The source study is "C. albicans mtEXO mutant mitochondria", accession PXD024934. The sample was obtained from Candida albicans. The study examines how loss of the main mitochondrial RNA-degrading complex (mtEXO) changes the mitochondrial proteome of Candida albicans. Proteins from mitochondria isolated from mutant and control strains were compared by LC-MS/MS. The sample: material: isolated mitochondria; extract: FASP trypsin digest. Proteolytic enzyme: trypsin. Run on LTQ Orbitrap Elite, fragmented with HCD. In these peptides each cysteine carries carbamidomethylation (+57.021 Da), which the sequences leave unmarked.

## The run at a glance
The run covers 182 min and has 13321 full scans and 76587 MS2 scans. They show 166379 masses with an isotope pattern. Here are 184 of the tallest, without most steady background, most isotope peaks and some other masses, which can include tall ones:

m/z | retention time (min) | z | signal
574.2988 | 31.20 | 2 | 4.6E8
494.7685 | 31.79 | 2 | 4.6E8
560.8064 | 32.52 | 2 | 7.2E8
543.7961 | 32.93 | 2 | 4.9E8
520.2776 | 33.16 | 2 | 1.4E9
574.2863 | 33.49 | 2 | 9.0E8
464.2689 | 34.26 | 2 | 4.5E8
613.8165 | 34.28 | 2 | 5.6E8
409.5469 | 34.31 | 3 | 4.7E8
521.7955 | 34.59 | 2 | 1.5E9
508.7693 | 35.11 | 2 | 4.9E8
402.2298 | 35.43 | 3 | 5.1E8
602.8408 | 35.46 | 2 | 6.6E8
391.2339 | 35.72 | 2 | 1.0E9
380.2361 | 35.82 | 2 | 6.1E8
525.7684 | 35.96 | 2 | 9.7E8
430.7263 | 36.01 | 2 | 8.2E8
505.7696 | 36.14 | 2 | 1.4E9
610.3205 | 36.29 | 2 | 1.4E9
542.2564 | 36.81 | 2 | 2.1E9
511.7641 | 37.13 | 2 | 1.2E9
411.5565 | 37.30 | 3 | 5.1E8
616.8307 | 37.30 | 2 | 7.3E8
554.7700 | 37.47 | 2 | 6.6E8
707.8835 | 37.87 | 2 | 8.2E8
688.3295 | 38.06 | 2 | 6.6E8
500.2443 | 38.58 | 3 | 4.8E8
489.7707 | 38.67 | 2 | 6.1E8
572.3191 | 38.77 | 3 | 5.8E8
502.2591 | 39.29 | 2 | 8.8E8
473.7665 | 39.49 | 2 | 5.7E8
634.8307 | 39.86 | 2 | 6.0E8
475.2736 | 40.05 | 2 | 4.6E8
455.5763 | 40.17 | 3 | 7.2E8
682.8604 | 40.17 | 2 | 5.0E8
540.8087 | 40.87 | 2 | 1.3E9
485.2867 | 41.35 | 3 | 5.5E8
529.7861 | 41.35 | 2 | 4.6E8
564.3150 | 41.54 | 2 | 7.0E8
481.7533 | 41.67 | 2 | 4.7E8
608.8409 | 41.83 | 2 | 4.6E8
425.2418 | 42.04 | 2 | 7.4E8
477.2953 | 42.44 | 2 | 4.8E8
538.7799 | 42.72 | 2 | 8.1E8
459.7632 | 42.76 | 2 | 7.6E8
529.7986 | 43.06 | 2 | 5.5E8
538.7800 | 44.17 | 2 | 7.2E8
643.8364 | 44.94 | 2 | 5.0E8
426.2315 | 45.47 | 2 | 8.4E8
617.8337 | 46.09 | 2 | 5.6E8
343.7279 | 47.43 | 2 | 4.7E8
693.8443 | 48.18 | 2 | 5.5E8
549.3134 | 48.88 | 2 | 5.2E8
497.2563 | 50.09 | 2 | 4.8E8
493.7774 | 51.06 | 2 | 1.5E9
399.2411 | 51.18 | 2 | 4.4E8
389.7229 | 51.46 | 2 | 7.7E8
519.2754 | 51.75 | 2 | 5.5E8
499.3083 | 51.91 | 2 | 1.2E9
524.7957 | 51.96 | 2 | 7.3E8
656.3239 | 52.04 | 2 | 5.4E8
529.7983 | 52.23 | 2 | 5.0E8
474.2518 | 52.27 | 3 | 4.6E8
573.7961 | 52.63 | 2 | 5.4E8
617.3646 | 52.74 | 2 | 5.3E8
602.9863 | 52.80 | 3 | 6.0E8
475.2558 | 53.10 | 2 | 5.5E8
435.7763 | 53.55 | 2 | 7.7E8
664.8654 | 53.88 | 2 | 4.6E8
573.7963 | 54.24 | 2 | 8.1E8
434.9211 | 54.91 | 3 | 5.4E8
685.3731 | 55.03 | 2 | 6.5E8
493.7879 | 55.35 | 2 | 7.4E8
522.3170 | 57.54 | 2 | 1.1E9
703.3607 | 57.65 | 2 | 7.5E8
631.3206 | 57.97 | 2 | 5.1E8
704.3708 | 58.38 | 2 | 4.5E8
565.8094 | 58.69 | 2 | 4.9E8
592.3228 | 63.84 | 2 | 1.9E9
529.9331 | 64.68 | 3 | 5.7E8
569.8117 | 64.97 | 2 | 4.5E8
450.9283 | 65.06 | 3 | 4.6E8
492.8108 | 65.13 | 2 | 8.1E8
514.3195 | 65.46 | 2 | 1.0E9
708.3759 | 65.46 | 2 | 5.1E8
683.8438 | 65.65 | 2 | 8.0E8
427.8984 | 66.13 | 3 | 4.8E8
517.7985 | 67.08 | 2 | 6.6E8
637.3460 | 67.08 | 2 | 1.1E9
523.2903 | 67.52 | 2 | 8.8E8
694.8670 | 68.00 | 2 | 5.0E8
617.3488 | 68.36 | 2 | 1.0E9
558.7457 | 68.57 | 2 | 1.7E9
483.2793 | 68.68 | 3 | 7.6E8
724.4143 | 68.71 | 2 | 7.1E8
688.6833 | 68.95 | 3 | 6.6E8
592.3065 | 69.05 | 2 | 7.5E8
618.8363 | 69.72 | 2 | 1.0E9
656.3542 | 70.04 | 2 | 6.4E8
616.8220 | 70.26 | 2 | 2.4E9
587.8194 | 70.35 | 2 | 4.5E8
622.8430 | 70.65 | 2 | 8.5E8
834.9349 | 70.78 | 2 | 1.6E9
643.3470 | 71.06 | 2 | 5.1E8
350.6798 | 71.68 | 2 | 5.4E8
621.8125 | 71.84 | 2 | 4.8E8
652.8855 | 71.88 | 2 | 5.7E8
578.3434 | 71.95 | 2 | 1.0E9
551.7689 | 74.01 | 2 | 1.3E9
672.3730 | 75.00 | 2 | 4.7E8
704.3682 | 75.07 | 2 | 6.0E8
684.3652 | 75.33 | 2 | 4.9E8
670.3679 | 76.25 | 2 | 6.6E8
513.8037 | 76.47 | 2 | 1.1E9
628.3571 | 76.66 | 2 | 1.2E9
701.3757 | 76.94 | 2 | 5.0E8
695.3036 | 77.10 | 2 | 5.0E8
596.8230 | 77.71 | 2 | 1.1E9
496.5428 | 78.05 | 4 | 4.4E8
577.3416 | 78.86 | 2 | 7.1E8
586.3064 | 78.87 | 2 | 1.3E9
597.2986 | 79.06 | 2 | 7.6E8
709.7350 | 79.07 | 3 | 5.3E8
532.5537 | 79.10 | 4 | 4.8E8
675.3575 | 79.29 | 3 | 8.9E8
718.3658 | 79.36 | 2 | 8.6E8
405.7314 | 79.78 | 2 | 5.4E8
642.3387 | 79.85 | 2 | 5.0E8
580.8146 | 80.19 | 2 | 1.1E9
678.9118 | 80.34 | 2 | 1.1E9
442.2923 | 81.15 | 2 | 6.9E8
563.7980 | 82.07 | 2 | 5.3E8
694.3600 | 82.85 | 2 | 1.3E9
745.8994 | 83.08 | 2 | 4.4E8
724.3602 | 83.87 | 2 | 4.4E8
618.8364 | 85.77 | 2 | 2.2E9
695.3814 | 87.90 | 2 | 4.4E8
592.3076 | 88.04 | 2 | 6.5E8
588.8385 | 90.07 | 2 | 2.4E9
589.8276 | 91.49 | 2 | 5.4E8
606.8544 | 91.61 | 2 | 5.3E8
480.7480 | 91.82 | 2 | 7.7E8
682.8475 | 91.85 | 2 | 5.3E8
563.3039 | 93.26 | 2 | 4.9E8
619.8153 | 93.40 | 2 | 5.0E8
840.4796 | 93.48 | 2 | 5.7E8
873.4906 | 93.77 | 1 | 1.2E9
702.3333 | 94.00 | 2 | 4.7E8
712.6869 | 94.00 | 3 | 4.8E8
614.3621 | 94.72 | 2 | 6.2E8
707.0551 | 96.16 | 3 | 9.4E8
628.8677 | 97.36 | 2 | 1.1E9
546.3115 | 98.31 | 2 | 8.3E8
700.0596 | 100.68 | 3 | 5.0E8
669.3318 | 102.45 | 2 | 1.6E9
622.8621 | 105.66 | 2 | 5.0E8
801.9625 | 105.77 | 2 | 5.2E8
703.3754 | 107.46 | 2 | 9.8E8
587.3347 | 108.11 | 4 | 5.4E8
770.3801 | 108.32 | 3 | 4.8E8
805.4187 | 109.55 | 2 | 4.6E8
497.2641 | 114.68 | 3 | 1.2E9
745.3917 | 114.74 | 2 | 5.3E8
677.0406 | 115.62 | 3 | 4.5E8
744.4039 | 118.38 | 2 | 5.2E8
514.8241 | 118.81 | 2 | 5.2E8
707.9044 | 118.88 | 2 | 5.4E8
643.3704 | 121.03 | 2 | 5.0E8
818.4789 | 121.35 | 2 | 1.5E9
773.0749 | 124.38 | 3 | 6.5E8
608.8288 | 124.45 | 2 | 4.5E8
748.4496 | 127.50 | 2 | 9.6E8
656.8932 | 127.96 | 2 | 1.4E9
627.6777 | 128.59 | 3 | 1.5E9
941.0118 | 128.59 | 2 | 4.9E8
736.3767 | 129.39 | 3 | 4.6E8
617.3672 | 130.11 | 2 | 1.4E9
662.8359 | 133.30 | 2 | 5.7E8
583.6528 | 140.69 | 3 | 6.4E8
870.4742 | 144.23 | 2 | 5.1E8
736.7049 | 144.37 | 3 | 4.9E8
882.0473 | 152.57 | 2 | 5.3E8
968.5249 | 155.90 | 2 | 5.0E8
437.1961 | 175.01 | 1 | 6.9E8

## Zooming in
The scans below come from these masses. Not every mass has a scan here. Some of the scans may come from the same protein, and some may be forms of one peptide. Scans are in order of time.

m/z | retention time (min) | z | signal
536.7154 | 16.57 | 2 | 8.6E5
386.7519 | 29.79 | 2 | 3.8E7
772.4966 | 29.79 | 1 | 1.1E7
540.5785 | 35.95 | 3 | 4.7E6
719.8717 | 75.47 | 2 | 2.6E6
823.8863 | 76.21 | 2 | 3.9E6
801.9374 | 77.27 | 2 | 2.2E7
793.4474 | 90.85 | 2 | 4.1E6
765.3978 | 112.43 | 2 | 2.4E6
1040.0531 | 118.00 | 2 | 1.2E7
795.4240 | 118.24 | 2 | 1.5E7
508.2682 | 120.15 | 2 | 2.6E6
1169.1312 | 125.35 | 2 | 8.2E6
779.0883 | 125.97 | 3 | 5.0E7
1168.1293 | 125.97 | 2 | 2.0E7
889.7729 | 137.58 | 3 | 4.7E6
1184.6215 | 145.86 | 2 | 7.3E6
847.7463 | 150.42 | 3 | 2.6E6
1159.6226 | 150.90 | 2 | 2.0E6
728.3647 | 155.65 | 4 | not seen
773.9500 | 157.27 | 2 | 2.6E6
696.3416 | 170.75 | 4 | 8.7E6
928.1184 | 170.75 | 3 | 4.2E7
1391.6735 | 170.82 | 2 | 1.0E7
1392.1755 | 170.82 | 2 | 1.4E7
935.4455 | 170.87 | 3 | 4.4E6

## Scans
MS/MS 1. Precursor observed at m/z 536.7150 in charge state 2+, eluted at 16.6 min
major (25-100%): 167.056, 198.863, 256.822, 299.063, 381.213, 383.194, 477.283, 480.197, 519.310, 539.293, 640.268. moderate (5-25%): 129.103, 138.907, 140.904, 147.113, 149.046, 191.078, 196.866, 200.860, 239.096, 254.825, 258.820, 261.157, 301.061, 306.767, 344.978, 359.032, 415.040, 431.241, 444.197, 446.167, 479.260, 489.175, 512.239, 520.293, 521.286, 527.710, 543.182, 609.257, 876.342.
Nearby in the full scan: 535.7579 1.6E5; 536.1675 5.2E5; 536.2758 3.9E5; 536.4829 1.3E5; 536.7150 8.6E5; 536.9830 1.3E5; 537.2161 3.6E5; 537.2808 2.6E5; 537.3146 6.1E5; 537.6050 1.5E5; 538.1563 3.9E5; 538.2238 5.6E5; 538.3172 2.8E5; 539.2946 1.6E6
Peak assignments: nothing assigned
Putative peptide: unknown

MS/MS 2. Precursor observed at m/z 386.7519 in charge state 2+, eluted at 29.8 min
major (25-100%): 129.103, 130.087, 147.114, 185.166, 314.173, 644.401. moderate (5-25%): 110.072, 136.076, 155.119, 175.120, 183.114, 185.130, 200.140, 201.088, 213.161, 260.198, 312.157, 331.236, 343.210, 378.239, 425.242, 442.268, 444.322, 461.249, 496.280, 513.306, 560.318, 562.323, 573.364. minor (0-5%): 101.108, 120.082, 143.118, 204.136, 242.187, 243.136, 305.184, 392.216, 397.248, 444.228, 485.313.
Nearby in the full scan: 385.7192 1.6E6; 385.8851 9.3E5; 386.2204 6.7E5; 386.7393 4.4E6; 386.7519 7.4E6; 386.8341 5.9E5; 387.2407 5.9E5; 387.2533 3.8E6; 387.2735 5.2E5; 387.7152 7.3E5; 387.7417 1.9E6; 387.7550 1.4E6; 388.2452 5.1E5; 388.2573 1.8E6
Peak assignments: 147.114 y1 +K; 260.198 y2 +L; 331.236 y3 +A; 444.322 y4 +L; 573.364 y5 +E; 644.401 y6 +A; 200.140 b2 +KA; 442.268 b4 +EL; 513.306 b5 +A; 129.103 y1-H2O; 130.087 y1-NH3; 242.187 y2-H2O; 183.114 b2-NH3; 312.157 b3-NH3; 425.242 b4-NH3; 496.280 b5-NH3; 305.184 b6-NH3++; 101.108 a1; 485.313 a5; 378.239 precursor-NH3++; 185.130 int LA; 201.088 int AE; 243.136 int EL; 314.173 int AEL
Putative peptide: KAELALK
Confidence in the match: confident, 99%

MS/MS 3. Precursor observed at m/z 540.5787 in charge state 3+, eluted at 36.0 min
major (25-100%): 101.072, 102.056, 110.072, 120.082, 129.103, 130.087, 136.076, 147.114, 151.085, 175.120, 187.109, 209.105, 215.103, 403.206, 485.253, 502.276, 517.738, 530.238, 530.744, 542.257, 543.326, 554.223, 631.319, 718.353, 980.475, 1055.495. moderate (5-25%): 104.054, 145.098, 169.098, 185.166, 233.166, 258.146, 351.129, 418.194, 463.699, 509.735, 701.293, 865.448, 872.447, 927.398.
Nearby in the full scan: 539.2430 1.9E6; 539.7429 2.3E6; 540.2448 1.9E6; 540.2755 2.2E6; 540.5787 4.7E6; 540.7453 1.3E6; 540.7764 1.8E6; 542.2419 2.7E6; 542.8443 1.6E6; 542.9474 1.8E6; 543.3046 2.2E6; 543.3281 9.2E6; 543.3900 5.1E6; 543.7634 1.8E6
Peak assignments: 175.120 y1 +R; 403.206 y3 +NN; 502.276 y4 +V; 631.319 y5 +E; 718.353 y6 +S; 209.105 b2 +AH; 554.223 b5 +ESE; 701.293 b6 +F; 485.253 y4-NH3; 102.056 imm(E); 110.072 imm(H); 120.082 imm(F)
Putative peptide: AHESEFAESEVNNR selected as M+1
Confidence in the match: confident, 99%

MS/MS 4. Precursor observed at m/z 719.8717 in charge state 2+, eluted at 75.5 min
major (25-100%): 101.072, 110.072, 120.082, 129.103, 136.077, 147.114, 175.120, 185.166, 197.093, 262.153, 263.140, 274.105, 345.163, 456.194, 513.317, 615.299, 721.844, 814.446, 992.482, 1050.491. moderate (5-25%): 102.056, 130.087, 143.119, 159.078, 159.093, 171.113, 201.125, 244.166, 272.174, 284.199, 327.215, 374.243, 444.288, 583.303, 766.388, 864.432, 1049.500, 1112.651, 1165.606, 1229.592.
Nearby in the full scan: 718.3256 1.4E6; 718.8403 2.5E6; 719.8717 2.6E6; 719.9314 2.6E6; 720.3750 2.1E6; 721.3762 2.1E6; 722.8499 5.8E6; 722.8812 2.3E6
Peak assignments: 175.120 y1 +R; 262.153 y2 +S; 766.388 y6; 992.482 y8 +PE; 171.113 b2 +LG; 284.199 b3 +I; 143.119 a2; 101.072 imm(Q); 102.056 imm(E); 136.077 imm(Y)
Putative peptide: LGIYPEYVNQSR
Confidence in the match: confident, 99%

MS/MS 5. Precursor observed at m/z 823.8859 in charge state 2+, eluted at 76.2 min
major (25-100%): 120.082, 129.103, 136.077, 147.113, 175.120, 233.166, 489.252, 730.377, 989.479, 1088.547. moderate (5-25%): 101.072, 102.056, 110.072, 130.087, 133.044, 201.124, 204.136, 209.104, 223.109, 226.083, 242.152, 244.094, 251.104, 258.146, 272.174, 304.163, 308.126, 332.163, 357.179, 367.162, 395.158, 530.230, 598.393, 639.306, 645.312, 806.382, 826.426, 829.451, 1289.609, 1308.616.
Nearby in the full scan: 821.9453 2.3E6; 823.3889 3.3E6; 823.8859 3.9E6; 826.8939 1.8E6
Peak assignments: 175.120 y1 +R; 304.163 y2 +E; 730.377 y6; 829.451 y7 +V; 989.479 y8 +C; 1088.547 y9 +V; 251.104 b2 +YS; 395.158 b4 +SG; 223.109 a2; 367.162 a4; 201.124 int LS; 308.126 int SGY; 102.056 imm(E); 133.044 imm(C(cam)); 136.077 imm(Y)
Putative peptide: YSSGYVCVPLSEER selected as M+1
Confidence in the match: confident, 99%

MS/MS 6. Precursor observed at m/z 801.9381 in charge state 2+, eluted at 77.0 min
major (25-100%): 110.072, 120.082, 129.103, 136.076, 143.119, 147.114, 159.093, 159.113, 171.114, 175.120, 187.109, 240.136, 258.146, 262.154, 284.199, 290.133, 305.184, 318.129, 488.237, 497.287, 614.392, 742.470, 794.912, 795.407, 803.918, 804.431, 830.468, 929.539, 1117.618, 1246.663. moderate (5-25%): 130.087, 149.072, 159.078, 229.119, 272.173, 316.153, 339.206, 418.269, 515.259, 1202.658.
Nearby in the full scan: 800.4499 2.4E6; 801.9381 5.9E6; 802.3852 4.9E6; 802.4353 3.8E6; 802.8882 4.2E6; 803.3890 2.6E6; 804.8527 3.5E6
Peak assignments: 147.114 y1 +K; 305.184 y3 +SA; 418.269 y4 +L; 614.392 y6 +PV; 830.468 y8 +TD; 929.539 y9 +V; 1117.618 y11 +ST; 1246.663 y12 +E; 171.114 b2 +VA; 258.146 b3 +S; 129.103 y1-H2O; 130.087 y1-NH3; 240.136 b3-H2O; 339.206 b4-H2O; 143.119 a2; 316.153 int SVE
Putative peptide: VASVESTVTDPVLSAK
Confidence in the match: confident, 99%

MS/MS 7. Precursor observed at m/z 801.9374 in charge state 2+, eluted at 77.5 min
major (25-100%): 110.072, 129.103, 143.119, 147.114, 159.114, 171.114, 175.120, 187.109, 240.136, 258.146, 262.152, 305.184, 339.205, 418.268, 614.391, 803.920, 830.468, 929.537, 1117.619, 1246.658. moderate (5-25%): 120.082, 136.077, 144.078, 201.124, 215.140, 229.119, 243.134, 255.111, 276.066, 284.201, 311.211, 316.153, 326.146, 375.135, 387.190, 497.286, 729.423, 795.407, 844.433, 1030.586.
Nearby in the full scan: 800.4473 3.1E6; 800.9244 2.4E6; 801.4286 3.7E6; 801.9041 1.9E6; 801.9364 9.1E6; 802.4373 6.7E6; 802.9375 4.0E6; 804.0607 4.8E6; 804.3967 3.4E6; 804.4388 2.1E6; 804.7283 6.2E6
The same precursor as scan 6. Shared peaks include scan 6's y1, y3, y4, y6, y8, y9, y11 and y12.
Peak assignments: 147.114 y1 +K; 305.184 y3 +SA; 418.268 y4 +L; 614.391 y6 +PV; 729.423 y7 +D; 830.468 y8 +T; 929.537 y9 +V; 1030.586 y10 +T; 1117.619 y11 +S; 1246.658 y12 +E; 171.114 b2 +VA; 258.146 b3 +S; 129.103 y1-H2O; 201.124 y2-NH3; 240.136 b3-H2O; 339.205 b4-H2O; 143.119 a2; 159.114 int SV-CO; 187.109 int SV; 229.119 int VE; 316.153 int SVE; 387.190 int ASVE
Putative peptide: VASVESTVTDPVLSAK
Confidence in the match: confident, 99%

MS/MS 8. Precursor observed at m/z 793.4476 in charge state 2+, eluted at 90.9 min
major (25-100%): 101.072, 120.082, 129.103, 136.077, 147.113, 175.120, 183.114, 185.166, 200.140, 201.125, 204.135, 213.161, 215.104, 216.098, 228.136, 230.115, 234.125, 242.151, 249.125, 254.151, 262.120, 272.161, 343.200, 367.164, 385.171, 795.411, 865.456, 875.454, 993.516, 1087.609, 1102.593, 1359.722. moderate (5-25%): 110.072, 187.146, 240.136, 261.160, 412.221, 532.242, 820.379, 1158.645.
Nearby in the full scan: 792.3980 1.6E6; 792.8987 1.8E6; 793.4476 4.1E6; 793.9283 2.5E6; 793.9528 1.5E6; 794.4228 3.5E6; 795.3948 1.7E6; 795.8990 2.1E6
Peak assignments: 147.113 y1 +K; 1087.609 y9; 1158.645 y10 +A; 213.161 b2 +VL; 129.103 y1-H2O; 185.166 a2; 101.072 imm(Q)
Putative peptide: VLSQAQEINLLETK
Confidence in the match: probable, 90%

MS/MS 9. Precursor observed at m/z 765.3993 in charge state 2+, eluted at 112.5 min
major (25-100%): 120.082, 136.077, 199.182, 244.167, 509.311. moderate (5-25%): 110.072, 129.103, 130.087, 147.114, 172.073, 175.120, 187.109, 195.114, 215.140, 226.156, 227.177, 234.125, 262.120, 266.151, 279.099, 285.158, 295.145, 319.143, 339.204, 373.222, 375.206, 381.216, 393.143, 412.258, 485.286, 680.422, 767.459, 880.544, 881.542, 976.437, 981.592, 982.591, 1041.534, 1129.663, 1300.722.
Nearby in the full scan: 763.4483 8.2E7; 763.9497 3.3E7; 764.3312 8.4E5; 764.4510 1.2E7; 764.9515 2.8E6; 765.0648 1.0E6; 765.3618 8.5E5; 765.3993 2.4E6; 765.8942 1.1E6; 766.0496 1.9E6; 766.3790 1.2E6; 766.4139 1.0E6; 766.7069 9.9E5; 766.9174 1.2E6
Peak assignments: 175.120 y1 +R; 215.140 a2
Putative peptide: EIADLENQLSELR
Confidence in the match: possible, 60%
Runners-up: something unlisted (possible, 40%)

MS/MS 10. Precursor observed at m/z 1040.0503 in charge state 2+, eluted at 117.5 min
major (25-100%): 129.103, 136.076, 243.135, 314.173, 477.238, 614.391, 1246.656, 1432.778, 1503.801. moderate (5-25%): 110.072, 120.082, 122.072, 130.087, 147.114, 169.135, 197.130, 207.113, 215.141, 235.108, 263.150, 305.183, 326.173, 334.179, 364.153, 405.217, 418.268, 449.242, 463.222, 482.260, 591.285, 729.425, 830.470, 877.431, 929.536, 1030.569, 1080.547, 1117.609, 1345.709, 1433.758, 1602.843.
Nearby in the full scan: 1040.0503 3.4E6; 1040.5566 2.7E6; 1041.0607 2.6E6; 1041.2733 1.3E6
Relative to scan 6, the neutral mass is about 476.22 Da heavier. Recurring here: scan 6's y1, y3, y4, y6, y8, y9, y11 and y12.
Peak assignments: 147.114 y1 +K; 305.183 y3 +SA; 418.268 y4 +L; 614.391 y6 +PV; 729.425 y7 +D; 830.470 y8 +T; 929.536 y9 +V; 1117.609 y11 +ST; 1246.656 y12 +E; 1503.801 y15 +ASV; 243.135 b2 +LE; 314.173 b3 +A; 477.238 b4 +Y; 129.103 y1-H2O; 130.087 y1-NH3; 215.141 a2; 449.242 a4; 169.135 int PV-CO; 197.130 int PV; 207.113 int AY-CO; 235.108 int AY; 334.179 int AYV; 364.153 int EAY; 405.217 int AYVA; 463.222 int EAYV; 136.076 imm(Y)
Putative peptide: LEAYVASVESTVTDPVLSAK
Confidence in the match: confident, 99%

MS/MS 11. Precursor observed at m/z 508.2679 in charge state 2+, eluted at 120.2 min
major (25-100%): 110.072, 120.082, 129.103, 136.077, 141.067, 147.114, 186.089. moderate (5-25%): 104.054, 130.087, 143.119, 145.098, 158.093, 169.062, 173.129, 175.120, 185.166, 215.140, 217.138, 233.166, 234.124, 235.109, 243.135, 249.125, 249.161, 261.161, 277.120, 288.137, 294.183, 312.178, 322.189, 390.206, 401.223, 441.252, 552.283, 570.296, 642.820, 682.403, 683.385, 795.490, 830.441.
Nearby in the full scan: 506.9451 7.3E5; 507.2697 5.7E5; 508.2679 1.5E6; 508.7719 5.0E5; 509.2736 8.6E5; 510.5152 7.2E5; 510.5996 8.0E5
Peak assignments: 147.114 y1 +K; 294.183 y2 +F; 441.252 y3 +F; 570.296 y4 +E; 683.385 y5 +I; 186.089 b2 +AN; 129.103 y1-H2O; 130.087 y1-NH3; 552.283 y4-H2O; 169.062 b2-NH3; 158.093 a2; 215.140 int IE-CO; 233.166 int FI-CO; 243.135 int IE; 249.125 int EF-CO; 261.161 int FI; 277.120 int EF; 390.206 int FIE; 120.082 imm(F)
Putative peptide: ANFIEFFK
Confidence in the match: confident, 99%

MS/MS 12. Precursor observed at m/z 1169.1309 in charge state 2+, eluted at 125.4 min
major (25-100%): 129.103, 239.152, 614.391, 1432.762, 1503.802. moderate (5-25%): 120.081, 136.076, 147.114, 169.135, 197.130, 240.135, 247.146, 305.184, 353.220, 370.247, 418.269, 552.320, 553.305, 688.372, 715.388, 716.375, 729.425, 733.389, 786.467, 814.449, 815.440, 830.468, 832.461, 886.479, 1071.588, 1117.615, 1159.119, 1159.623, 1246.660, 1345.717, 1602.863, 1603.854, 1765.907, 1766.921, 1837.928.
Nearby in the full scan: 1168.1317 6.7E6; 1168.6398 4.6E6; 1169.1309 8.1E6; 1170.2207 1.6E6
Peak assignments: 147.114 y1 +K; 305.184 y3 +SA; 418.269 y4 +L; 614.391 y6 +PV; 729.425 y7 +D; 830.468 y8 +T; 1117.615 y11 +STV; 1246.660 y12 +E; 1345.717 y13 +V; 1432.762 y14 +S; 1503.802 y15 +A; 1602.863 y16 +V; 370.247 b3 +QKL; 733.389 b6 +EAY; 832.461 b7 +V; 129.103 y1-H2O; 239.152 b2-H2O; 240.135 b2-NH3; 353.220 b3-NH3; 552.320 b5-H2O; 553.305 b5-NH3; 715.388 b6-H2O; 814.449 b7-H2O; 815.440 b7-NH3; 886.479 b8-NH3; 1071.588 b10-H2O; 1159.119 precursor-H2O++; 1159.623 precursor-NH3++; 169.135 int PV-CO; 197.130 int PV; 136.076 imm(Y); 1603.854 y16 isotope
Putative peptide: QKLEAYVASVESTVTDPVLSAK selected as M+2
Confidence in the match: confident, 99%

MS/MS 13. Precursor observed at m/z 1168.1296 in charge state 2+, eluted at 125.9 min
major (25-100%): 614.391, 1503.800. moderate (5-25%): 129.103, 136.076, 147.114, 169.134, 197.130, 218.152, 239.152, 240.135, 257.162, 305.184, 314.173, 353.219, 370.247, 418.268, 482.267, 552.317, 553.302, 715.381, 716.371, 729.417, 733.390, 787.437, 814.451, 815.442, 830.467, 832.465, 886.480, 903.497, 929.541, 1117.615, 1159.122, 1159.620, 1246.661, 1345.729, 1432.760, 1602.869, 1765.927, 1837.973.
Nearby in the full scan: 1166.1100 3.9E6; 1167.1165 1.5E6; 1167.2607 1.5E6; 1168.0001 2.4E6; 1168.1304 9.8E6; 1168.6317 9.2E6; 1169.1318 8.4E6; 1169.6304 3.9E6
Relative to scan 10, this peptide measures about 256.16 Da heavier. The peaks in common include scan 10's y4, y6, y7, y8, y9, y11, y12 and y15. Moved by the same mass: scan 10's b4 to 733.390 (b6 here).
Peak assignments: 147.114 y1 +K; 218.152 y2 +A; 305.184 y3 +S; 418.268 y4 +L; 614.391 y6 +PV; 729.417 y7 +D; 830.467 y8 +T; 929.541 y9 +V; 1117.615 y11 +ST; 1246.661 y12 +E; 1345.729 y13 +V; 1432.760 y14 +S; 1503.800 y15 +A; 1602.869 y16 +V; 1765.927 y17 +Y; 257.162 b2 +QK; 370.247 b3 +L; 733.390 b6 +EAY; 832.465 b7 +V; 903.497 b8 +A; 129.103 y1-H2O; 239.152 b2-H2O; 240.135 b2-NH3; 353.219 b3-NH3; 482.267 b4-NH3; 552.317 b5-H2O; 553.302 b5-NH3; 715.381 b6-H2O; 716.371 b6-NH3; 814.451 b7-H2O; 815.442 b7-NH3; 886.480 b8-NH3; 1159.122 precursor-H2O++; 1159.620 precursor-NH3++; 169.134 int PV-CO; 197.130 int PV; 314.173 int LEA; 136.076 imm(Y)
Putative peptide: QKLEAYVASVESTVTDPVLSAK
Confidence in the match: confident, 99%

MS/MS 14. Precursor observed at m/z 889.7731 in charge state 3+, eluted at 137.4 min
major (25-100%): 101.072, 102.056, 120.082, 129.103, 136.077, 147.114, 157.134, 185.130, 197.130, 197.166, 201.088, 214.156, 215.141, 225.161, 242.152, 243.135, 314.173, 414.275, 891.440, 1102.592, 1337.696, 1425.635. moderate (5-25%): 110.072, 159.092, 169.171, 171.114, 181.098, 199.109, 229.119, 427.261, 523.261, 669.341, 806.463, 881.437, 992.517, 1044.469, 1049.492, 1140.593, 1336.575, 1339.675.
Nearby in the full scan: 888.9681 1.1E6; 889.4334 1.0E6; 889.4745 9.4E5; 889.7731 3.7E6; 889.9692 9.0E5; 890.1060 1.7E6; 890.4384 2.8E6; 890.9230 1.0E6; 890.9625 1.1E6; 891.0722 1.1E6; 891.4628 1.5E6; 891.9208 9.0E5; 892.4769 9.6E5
Peak assignments: 147.114 y1 +K; 243.135 b2 +IE; 314.173 b3 +A; 129.103 y1-H2O; 1337.696 b13-H2O; 215.141 a2; 101.072 imm(Q); 102.056 imm(E); 136.077 imm(Y)
Putative peptide: IEAALSDALQTLEIEESSADDYRK
Confidence in the match: possible, 60%
Runners-up: something unlisted (possible, 40%)

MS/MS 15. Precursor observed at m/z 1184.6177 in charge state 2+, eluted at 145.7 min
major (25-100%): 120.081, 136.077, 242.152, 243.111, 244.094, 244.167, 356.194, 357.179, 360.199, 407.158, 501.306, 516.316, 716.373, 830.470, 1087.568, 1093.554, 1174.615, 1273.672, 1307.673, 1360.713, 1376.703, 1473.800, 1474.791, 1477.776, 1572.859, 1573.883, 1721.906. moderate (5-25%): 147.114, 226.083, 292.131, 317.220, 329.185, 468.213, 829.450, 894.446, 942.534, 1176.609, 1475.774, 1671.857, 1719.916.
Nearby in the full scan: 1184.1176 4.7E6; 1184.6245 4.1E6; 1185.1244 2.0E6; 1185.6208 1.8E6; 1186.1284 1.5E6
Peak assignments: nothing assigned
Putative peptide: unknown

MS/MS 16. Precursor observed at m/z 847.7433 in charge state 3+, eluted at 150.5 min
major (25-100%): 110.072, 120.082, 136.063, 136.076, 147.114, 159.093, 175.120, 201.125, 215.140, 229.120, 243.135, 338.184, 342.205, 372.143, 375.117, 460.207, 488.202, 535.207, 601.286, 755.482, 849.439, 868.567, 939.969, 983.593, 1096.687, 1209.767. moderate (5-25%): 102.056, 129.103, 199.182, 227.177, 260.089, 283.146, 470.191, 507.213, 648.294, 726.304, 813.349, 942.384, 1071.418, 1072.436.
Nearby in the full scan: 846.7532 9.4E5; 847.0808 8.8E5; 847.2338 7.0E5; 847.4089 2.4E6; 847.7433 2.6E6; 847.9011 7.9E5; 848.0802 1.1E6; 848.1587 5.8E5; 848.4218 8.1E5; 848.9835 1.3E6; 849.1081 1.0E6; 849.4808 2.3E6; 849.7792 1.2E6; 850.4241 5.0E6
Peak assignments: 175.120 y1 +R; 338.184 y2 +Y; 726.304 y6; 813.349 y7 +S; 942.384 y8 +E; 1071.418 y9 +E; 243.135 b2 +IE; 215.140 a2; 102.056 imm(E); 136.076 imm(Y)
Putative peptide: IEAALSDALQTLEIEESSADDYR selected as M+2
Confidence in the match: likely, 80%
Runners-up: IEAALSDALQ(deam)TLEIEESSADDYR selected as M+1 (unlikely, 5%)
Deamidation and a 13C precursor both add about 1 Da.

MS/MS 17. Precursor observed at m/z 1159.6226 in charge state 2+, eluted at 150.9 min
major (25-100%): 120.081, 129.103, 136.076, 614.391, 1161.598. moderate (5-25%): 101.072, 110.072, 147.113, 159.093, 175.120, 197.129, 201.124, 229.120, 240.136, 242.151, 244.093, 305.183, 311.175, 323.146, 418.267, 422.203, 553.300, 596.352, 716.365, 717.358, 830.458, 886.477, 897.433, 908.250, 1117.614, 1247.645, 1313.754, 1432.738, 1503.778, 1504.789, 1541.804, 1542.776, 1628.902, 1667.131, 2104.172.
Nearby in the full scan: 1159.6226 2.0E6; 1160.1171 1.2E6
Compared with scan 13, the neutral mass is about 17.01 Da lighter. Recurring here: scan 13's y1, y3, y4, y6, y8 and y11. Shifted by that mass: that scan's b6 to 716.365, b8 to 886.477.
Peak assignments: 147.113 y1 +K; 305.183 y3 +SA; 418.267 y4 +L; 614.391 y6 +PV; 830.458 y8 +TD; 1117.614 y11 +STV; 240.136 b2 +(pyro)-QK; 553.300 b5 +LEA; 716.365 b6 +Y; 886.477 b8 +VA; 129.103 y1-H2O; 201.124 y2-NH3; 101.072 imm(Q); 136.076 imm(Y)
Putative peptide: (pyro)-QKLEAYVASVESTVTDPVLSAK
Confidence in the match: probable, 90%

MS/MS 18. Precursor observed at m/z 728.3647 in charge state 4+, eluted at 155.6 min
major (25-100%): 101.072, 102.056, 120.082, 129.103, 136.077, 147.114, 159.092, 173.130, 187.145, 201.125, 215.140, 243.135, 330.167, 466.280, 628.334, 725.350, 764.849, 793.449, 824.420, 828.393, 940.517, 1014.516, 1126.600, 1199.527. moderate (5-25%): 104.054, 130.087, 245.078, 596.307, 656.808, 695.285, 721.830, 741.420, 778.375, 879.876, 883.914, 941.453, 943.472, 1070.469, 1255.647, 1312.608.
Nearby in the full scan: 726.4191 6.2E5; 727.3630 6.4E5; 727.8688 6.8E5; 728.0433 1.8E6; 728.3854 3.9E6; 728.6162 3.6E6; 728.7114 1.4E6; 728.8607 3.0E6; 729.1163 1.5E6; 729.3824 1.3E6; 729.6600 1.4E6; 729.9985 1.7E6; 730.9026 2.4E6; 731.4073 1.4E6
Peak assignments: 147.114 y1 +K; 466.280 y3 +YR; 1199.527 y10; 1312.608 y11 +I; 656.808 y11++; 828.393 y14++ +TLE; 628.334 b6; 741.420 b7 +L; 943.472 b9 +SD; 1014.516 b10 +A; 1255.647 b12 +LQ; 129.103 y1-H2O; 130.087 y1-NH3; 883.914 y15-NH3++; 101.072 imm(Q); 102.056 imm(E); 136.077 imm(Y)
Putative peptide: DKIEAALSDALQTLEIEESSADDYRK
Confidence in the match: probable, 90%

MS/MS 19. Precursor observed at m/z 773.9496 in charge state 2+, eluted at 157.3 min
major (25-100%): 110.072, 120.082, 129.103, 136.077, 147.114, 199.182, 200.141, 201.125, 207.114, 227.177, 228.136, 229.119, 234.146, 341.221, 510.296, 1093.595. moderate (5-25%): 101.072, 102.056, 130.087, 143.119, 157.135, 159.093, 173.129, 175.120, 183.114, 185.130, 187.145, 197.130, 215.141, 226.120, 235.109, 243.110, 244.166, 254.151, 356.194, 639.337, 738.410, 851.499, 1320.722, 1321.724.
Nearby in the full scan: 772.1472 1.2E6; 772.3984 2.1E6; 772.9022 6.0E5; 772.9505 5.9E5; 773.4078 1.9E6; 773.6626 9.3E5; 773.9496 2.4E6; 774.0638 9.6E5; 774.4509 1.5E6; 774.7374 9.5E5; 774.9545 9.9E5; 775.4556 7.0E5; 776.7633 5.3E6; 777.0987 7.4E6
Peak assignments: 147.114 y1 +K; 234.146 y2 +S; 510.296 y4 +YI; 639.337 y5 +E; 738.410 y6 +V; 851.499 y7 +L; 1093.595 y9 +NQ; 1320.722 y11 +NI; 227.177 b2 +II; 341.221 b3 +N; 129.103 y1-H2O; 130.087 y1-NH3; 199.182 a2; 173.129 int IS-CO; 183.114 int IS-H2O; 200.141 int IN-CO; 201.125 int IS; 228.136 int IN; 229.119 int VE; 243.110 int NQ; 356.194 int INQ; 101.072 imm(Q); 102.056 imm(E); 136.077 imm(Y); 1321.724 y11 isotope
Putative peptide: IININQLVEYISK
Confidence in the match: confident, 99%

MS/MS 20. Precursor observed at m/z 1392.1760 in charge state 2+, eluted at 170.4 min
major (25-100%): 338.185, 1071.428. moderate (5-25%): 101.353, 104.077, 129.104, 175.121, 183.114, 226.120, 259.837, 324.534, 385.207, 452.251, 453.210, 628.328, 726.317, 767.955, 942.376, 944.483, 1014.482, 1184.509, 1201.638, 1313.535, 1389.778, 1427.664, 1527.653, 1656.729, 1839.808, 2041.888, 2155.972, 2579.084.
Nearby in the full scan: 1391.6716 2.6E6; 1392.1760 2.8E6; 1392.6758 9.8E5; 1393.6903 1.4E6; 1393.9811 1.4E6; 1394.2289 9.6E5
Peak assignments: 175.121 y1 +R; 338.185 y2 +Y; 453.210 y3 +D; 726.317 y6 +SAD; 942.376 y8 +ES; 1071.428 y9 +E; 1184.509 y10 +I; 1313.535 y11 +E; 1527.653 y13 +TL; 2041.888 y18; 628.328 b6; 226.120 b2-H2O; 385.207 int IEAA
Putative peptide: DKIEAALSDALQTLEIEESSADDYR selected as M+1
Confidence in the match: probable, 85%
Runners-up: DKIEAALSDALQ(deam)TLEIEESSADDYR (unlikely, 5%)
Deamidation and a 13C precursor both add about 1 Da.

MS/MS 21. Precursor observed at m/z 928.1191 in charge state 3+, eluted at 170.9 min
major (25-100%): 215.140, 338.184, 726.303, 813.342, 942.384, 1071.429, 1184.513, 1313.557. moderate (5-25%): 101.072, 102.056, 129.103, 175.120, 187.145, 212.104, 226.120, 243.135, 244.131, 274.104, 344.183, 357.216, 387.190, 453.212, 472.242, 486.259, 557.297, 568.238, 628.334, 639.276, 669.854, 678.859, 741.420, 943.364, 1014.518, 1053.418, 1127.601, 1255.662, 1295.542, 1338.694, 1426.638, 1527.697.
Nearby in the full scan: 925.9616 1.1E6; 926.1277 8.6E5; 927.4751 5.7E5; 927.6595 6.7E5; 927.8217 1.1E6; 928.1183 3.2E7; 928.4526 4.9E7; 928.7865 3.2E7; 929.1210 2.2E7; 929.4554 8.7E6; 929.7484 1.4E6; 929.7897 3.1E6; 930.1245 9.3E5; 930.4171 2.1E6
Against scan 18, the neutral mass is about 128.09 Da lighter. Recurring here: that scan's b6, b7, b10 and b12. Moved by the same mass: that scan's y3 to 338.184 (y2 here), y10 to 1071.429 (y9 here), y11 to 1184.513 (y10 here).
Peak assignments: 175.120 y1 +R; 338.184 y2 +Y; 453.212 y3 +D; 568.238 y4 +D; 639.276 y5 +A; 726.303 y6 +S; 813.342 y7 +S; 942.384 y8 +E; 1071.429 y9 +E; 1184.513 y10 +I; 1313.557 y11 +E; 1426.638 y12 +L; 1527.697 y13 +T; 244.131 b2 +DK; 357.216 b3 +I; 486.259 b4 +E; 557.297 b5 +A; 628.334 b6 +A; 741.420 b7 +L; 472.242 b9++ +SD; 1014.518 b10 +A; 1127.601 b11 +L; 1255.662 b12 +Q; 678.859 b13++ +T; 1053.418 y9-H2O; 1295.542 y11-H2O; 226.120 b2-H2O; 1338.694 b13-H2O; 669.854 b13-H2O++; 187.145 int TL-CO; 215.140 int TL; 243.135 int IE; 274.104 int SDA; 344.183 int TLE; 387.190 int ALSD; 101.072 imm(Q); 102.056 imm(E)
Putative peptide: DKIEAALSDALQTLEIEESSADDYR
Confidence in the match: confident, 99%

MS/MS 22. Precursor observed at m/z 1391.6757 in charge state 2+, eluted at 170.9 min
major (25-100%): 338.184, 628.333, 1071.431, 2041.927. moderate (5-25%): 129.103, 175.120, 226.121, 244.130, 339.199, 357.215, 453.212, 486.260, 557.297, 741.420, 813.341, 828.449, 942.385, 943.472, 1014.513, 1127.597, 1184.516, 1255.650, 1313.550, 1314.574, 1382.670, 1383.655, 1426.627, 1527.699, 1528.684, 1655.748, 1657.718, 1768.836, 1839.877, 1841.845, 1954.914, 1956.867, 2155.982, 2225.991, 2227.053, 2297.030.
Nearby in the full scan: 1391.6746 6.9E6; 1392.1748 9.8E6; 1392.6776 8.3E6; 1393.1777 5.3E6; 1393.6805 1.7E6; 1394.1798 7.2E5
The same neutral mass as scan 21, at another charge and at about the same time. The peaks in common include that scan's y3, y7, y8, y9, y10, y11, y12 and y13.
Peak assignments: 175.120 y1 +R; 338.184 y2 +Y; 453.212 y3 +D; 813.341 y7; 942.385 y8 +E; 1071.431 y9 +E; 1184.516 y10 +I; 1313.550 y11 +E; 1426.627 y12 +L; 1527.699 y13 +T; 1655.748 y14 +Q; 1768.836 y15 +L; 1839.877 y16 +A; 1954.914 y17 +D; 2041.927 y18 +S; 244.130 b2 +DK; 357.215 b3 +I; 486.260 b4 +E; 557.297 b5 +A; 628.333 b6 +A; 741.420 b7 +L; 828.449 b8 +S; 943.472 b9 +D; 1014.513 b10 +A; 1127.597 b11 +L; 1255.650 b12 +Q; 226.121 b2-H2O; 339.199 b3-H2O; 1382.670 precursor-H2O++
Putative peptide: DKIEAALSDALQTLEIEESSADDYR
Confidence in the match: confident, 99%

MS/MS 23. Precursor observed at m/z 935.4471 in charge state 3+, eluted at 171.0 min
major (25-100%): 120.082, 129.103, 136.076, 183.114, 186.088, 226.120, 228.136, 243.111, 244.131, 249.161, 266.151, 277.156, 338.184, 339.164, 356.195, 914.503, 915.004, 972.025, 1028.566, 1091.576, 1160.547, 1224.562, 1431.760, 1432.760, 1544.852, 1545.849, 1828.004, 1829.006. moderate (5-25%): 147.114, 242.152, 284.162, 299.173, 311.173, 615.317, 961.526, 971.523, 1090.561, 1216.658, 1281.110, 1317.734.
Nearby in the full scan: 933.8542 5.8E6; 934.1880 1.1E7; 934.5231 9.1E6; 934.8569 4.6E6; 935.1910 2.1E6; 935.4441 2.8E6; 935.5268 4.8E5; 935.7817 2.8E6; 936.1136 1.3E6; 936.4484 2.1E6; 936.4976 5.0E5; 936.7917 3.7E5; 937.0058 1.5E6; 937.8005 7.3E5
Peak assignments: nothing assigned
Putative peptide: none found

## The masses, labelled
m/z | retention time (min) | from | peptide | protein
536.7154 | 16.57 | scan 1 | not assigned | -
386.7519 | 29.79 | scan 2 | KAELALK | SSB1
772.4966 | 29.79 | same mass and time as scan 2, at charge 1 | KAELALK | SSB1
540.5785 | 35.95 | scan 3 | AHESEFAESEVNNR selected as M+1 | Centrosomin N-terminal motif 1 domain-containing protein (A0A1D8PMR4)
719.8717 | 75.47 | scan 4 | LGIYPEYVNQSR | Centrosomin N-terminal motif 1 domain-containing protein (A0A1D8PMR4)
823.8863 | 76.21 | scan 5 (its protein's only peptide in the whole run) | YSSGYVCVPLSEER selected as M+1 | RIB3 (rests on one peptide)
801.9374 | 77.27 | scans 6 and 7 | VASVESTVTDPVLSAK | SSB1
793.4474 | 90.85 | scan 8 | VLSQAQEINLLETK | Centrosomin N-terminal motif 1 domain-containing protein (A0A1D8PMR4)
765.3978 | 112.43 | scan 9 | EIADLENQLSELR (uncertain) | Centrosomin N-terminal motif 1 domain-containing protein (A0A1D8PMR4), if the peptide is right
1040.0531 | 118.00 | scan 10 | LEAYVASVESTVTDPVLSAK | SSB1
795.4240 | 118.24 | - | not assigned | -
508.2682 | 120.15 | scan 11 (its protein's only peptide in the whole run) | ANFIEFFK | HYM1 (rests on one peptide)
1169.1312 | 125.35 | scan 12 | QKLEAYVASVESTVTDPVLSAK selected as M+2 | SSB1
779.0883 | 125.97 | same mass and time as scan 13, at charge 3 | QKLEAYVASVESTVTDPVLSAK | SSB1
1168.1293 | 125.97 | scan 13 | QKLEAYVASVESTVTDPVLSAK | SSB1
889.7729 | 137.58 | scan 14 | IEAALSDALQTLEIEESSADDYRK (uncertain) | SSB1, if the peptide is right
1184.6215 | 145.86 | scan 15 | not assigned | -
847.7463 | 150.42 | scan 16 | IEAALSDALQTLEIEESSADDYR selected as M+2 (uncertain) | SSB1
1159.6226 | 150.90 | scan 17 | (pyro)-QKLEAYVASVESTVTDPVLSAK | SSB1
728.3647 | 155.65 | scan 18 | DKIEAALSDALQTLEIEESSADDYRK | SSB1
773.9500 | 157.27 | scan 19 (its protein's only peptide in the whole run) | IININQLVEYISK | RIB3 (rests on one peptide)
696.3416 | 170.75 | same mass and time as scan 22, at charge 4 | DKIEAALSDALQTLEIEESSADDYR | SSB1
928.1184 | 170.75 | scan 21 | DKIEAALSDALQTLEIEESSADDYR | SSB1
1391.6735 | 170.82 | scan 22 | DKIEAALSDALQTLEIEESSADDYR | SSB1
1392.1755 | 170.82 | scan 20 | DKIEAALSDALQTLEIEESSADDYR selected as M+1 | SSB1
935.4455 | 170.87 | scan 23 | not assigned | -

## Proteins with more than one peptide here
- Scans 2, 6, 7, 10, 12, 13, 16, 17, 18, 20, 21 and 22: 7 peptides of Hsp70 chaperone Ssb (SSB1, Q5A397). These scans cover residues 544-565 and 572-603 of its 613 residues. Scan 14 may belong here too.
- Scans 3, 4 and 8: 3 peptides of Centrosomin N-terminal motif 1 domain-containing protein (CAALFM_C407080CA, A0A1D8PMR4). These scans cover residues 355-368, 516-529 and 977-988 of its 1038 residues. Scan 9 may belong here too.
- Scans 5 and 19: 2 peptides of 3,4-dihydroxy-2-butanone 4-phosphate synthase (RIB3, Q5A3V6). These scans cover residues 53-66 and 192-204 of its 204 residues.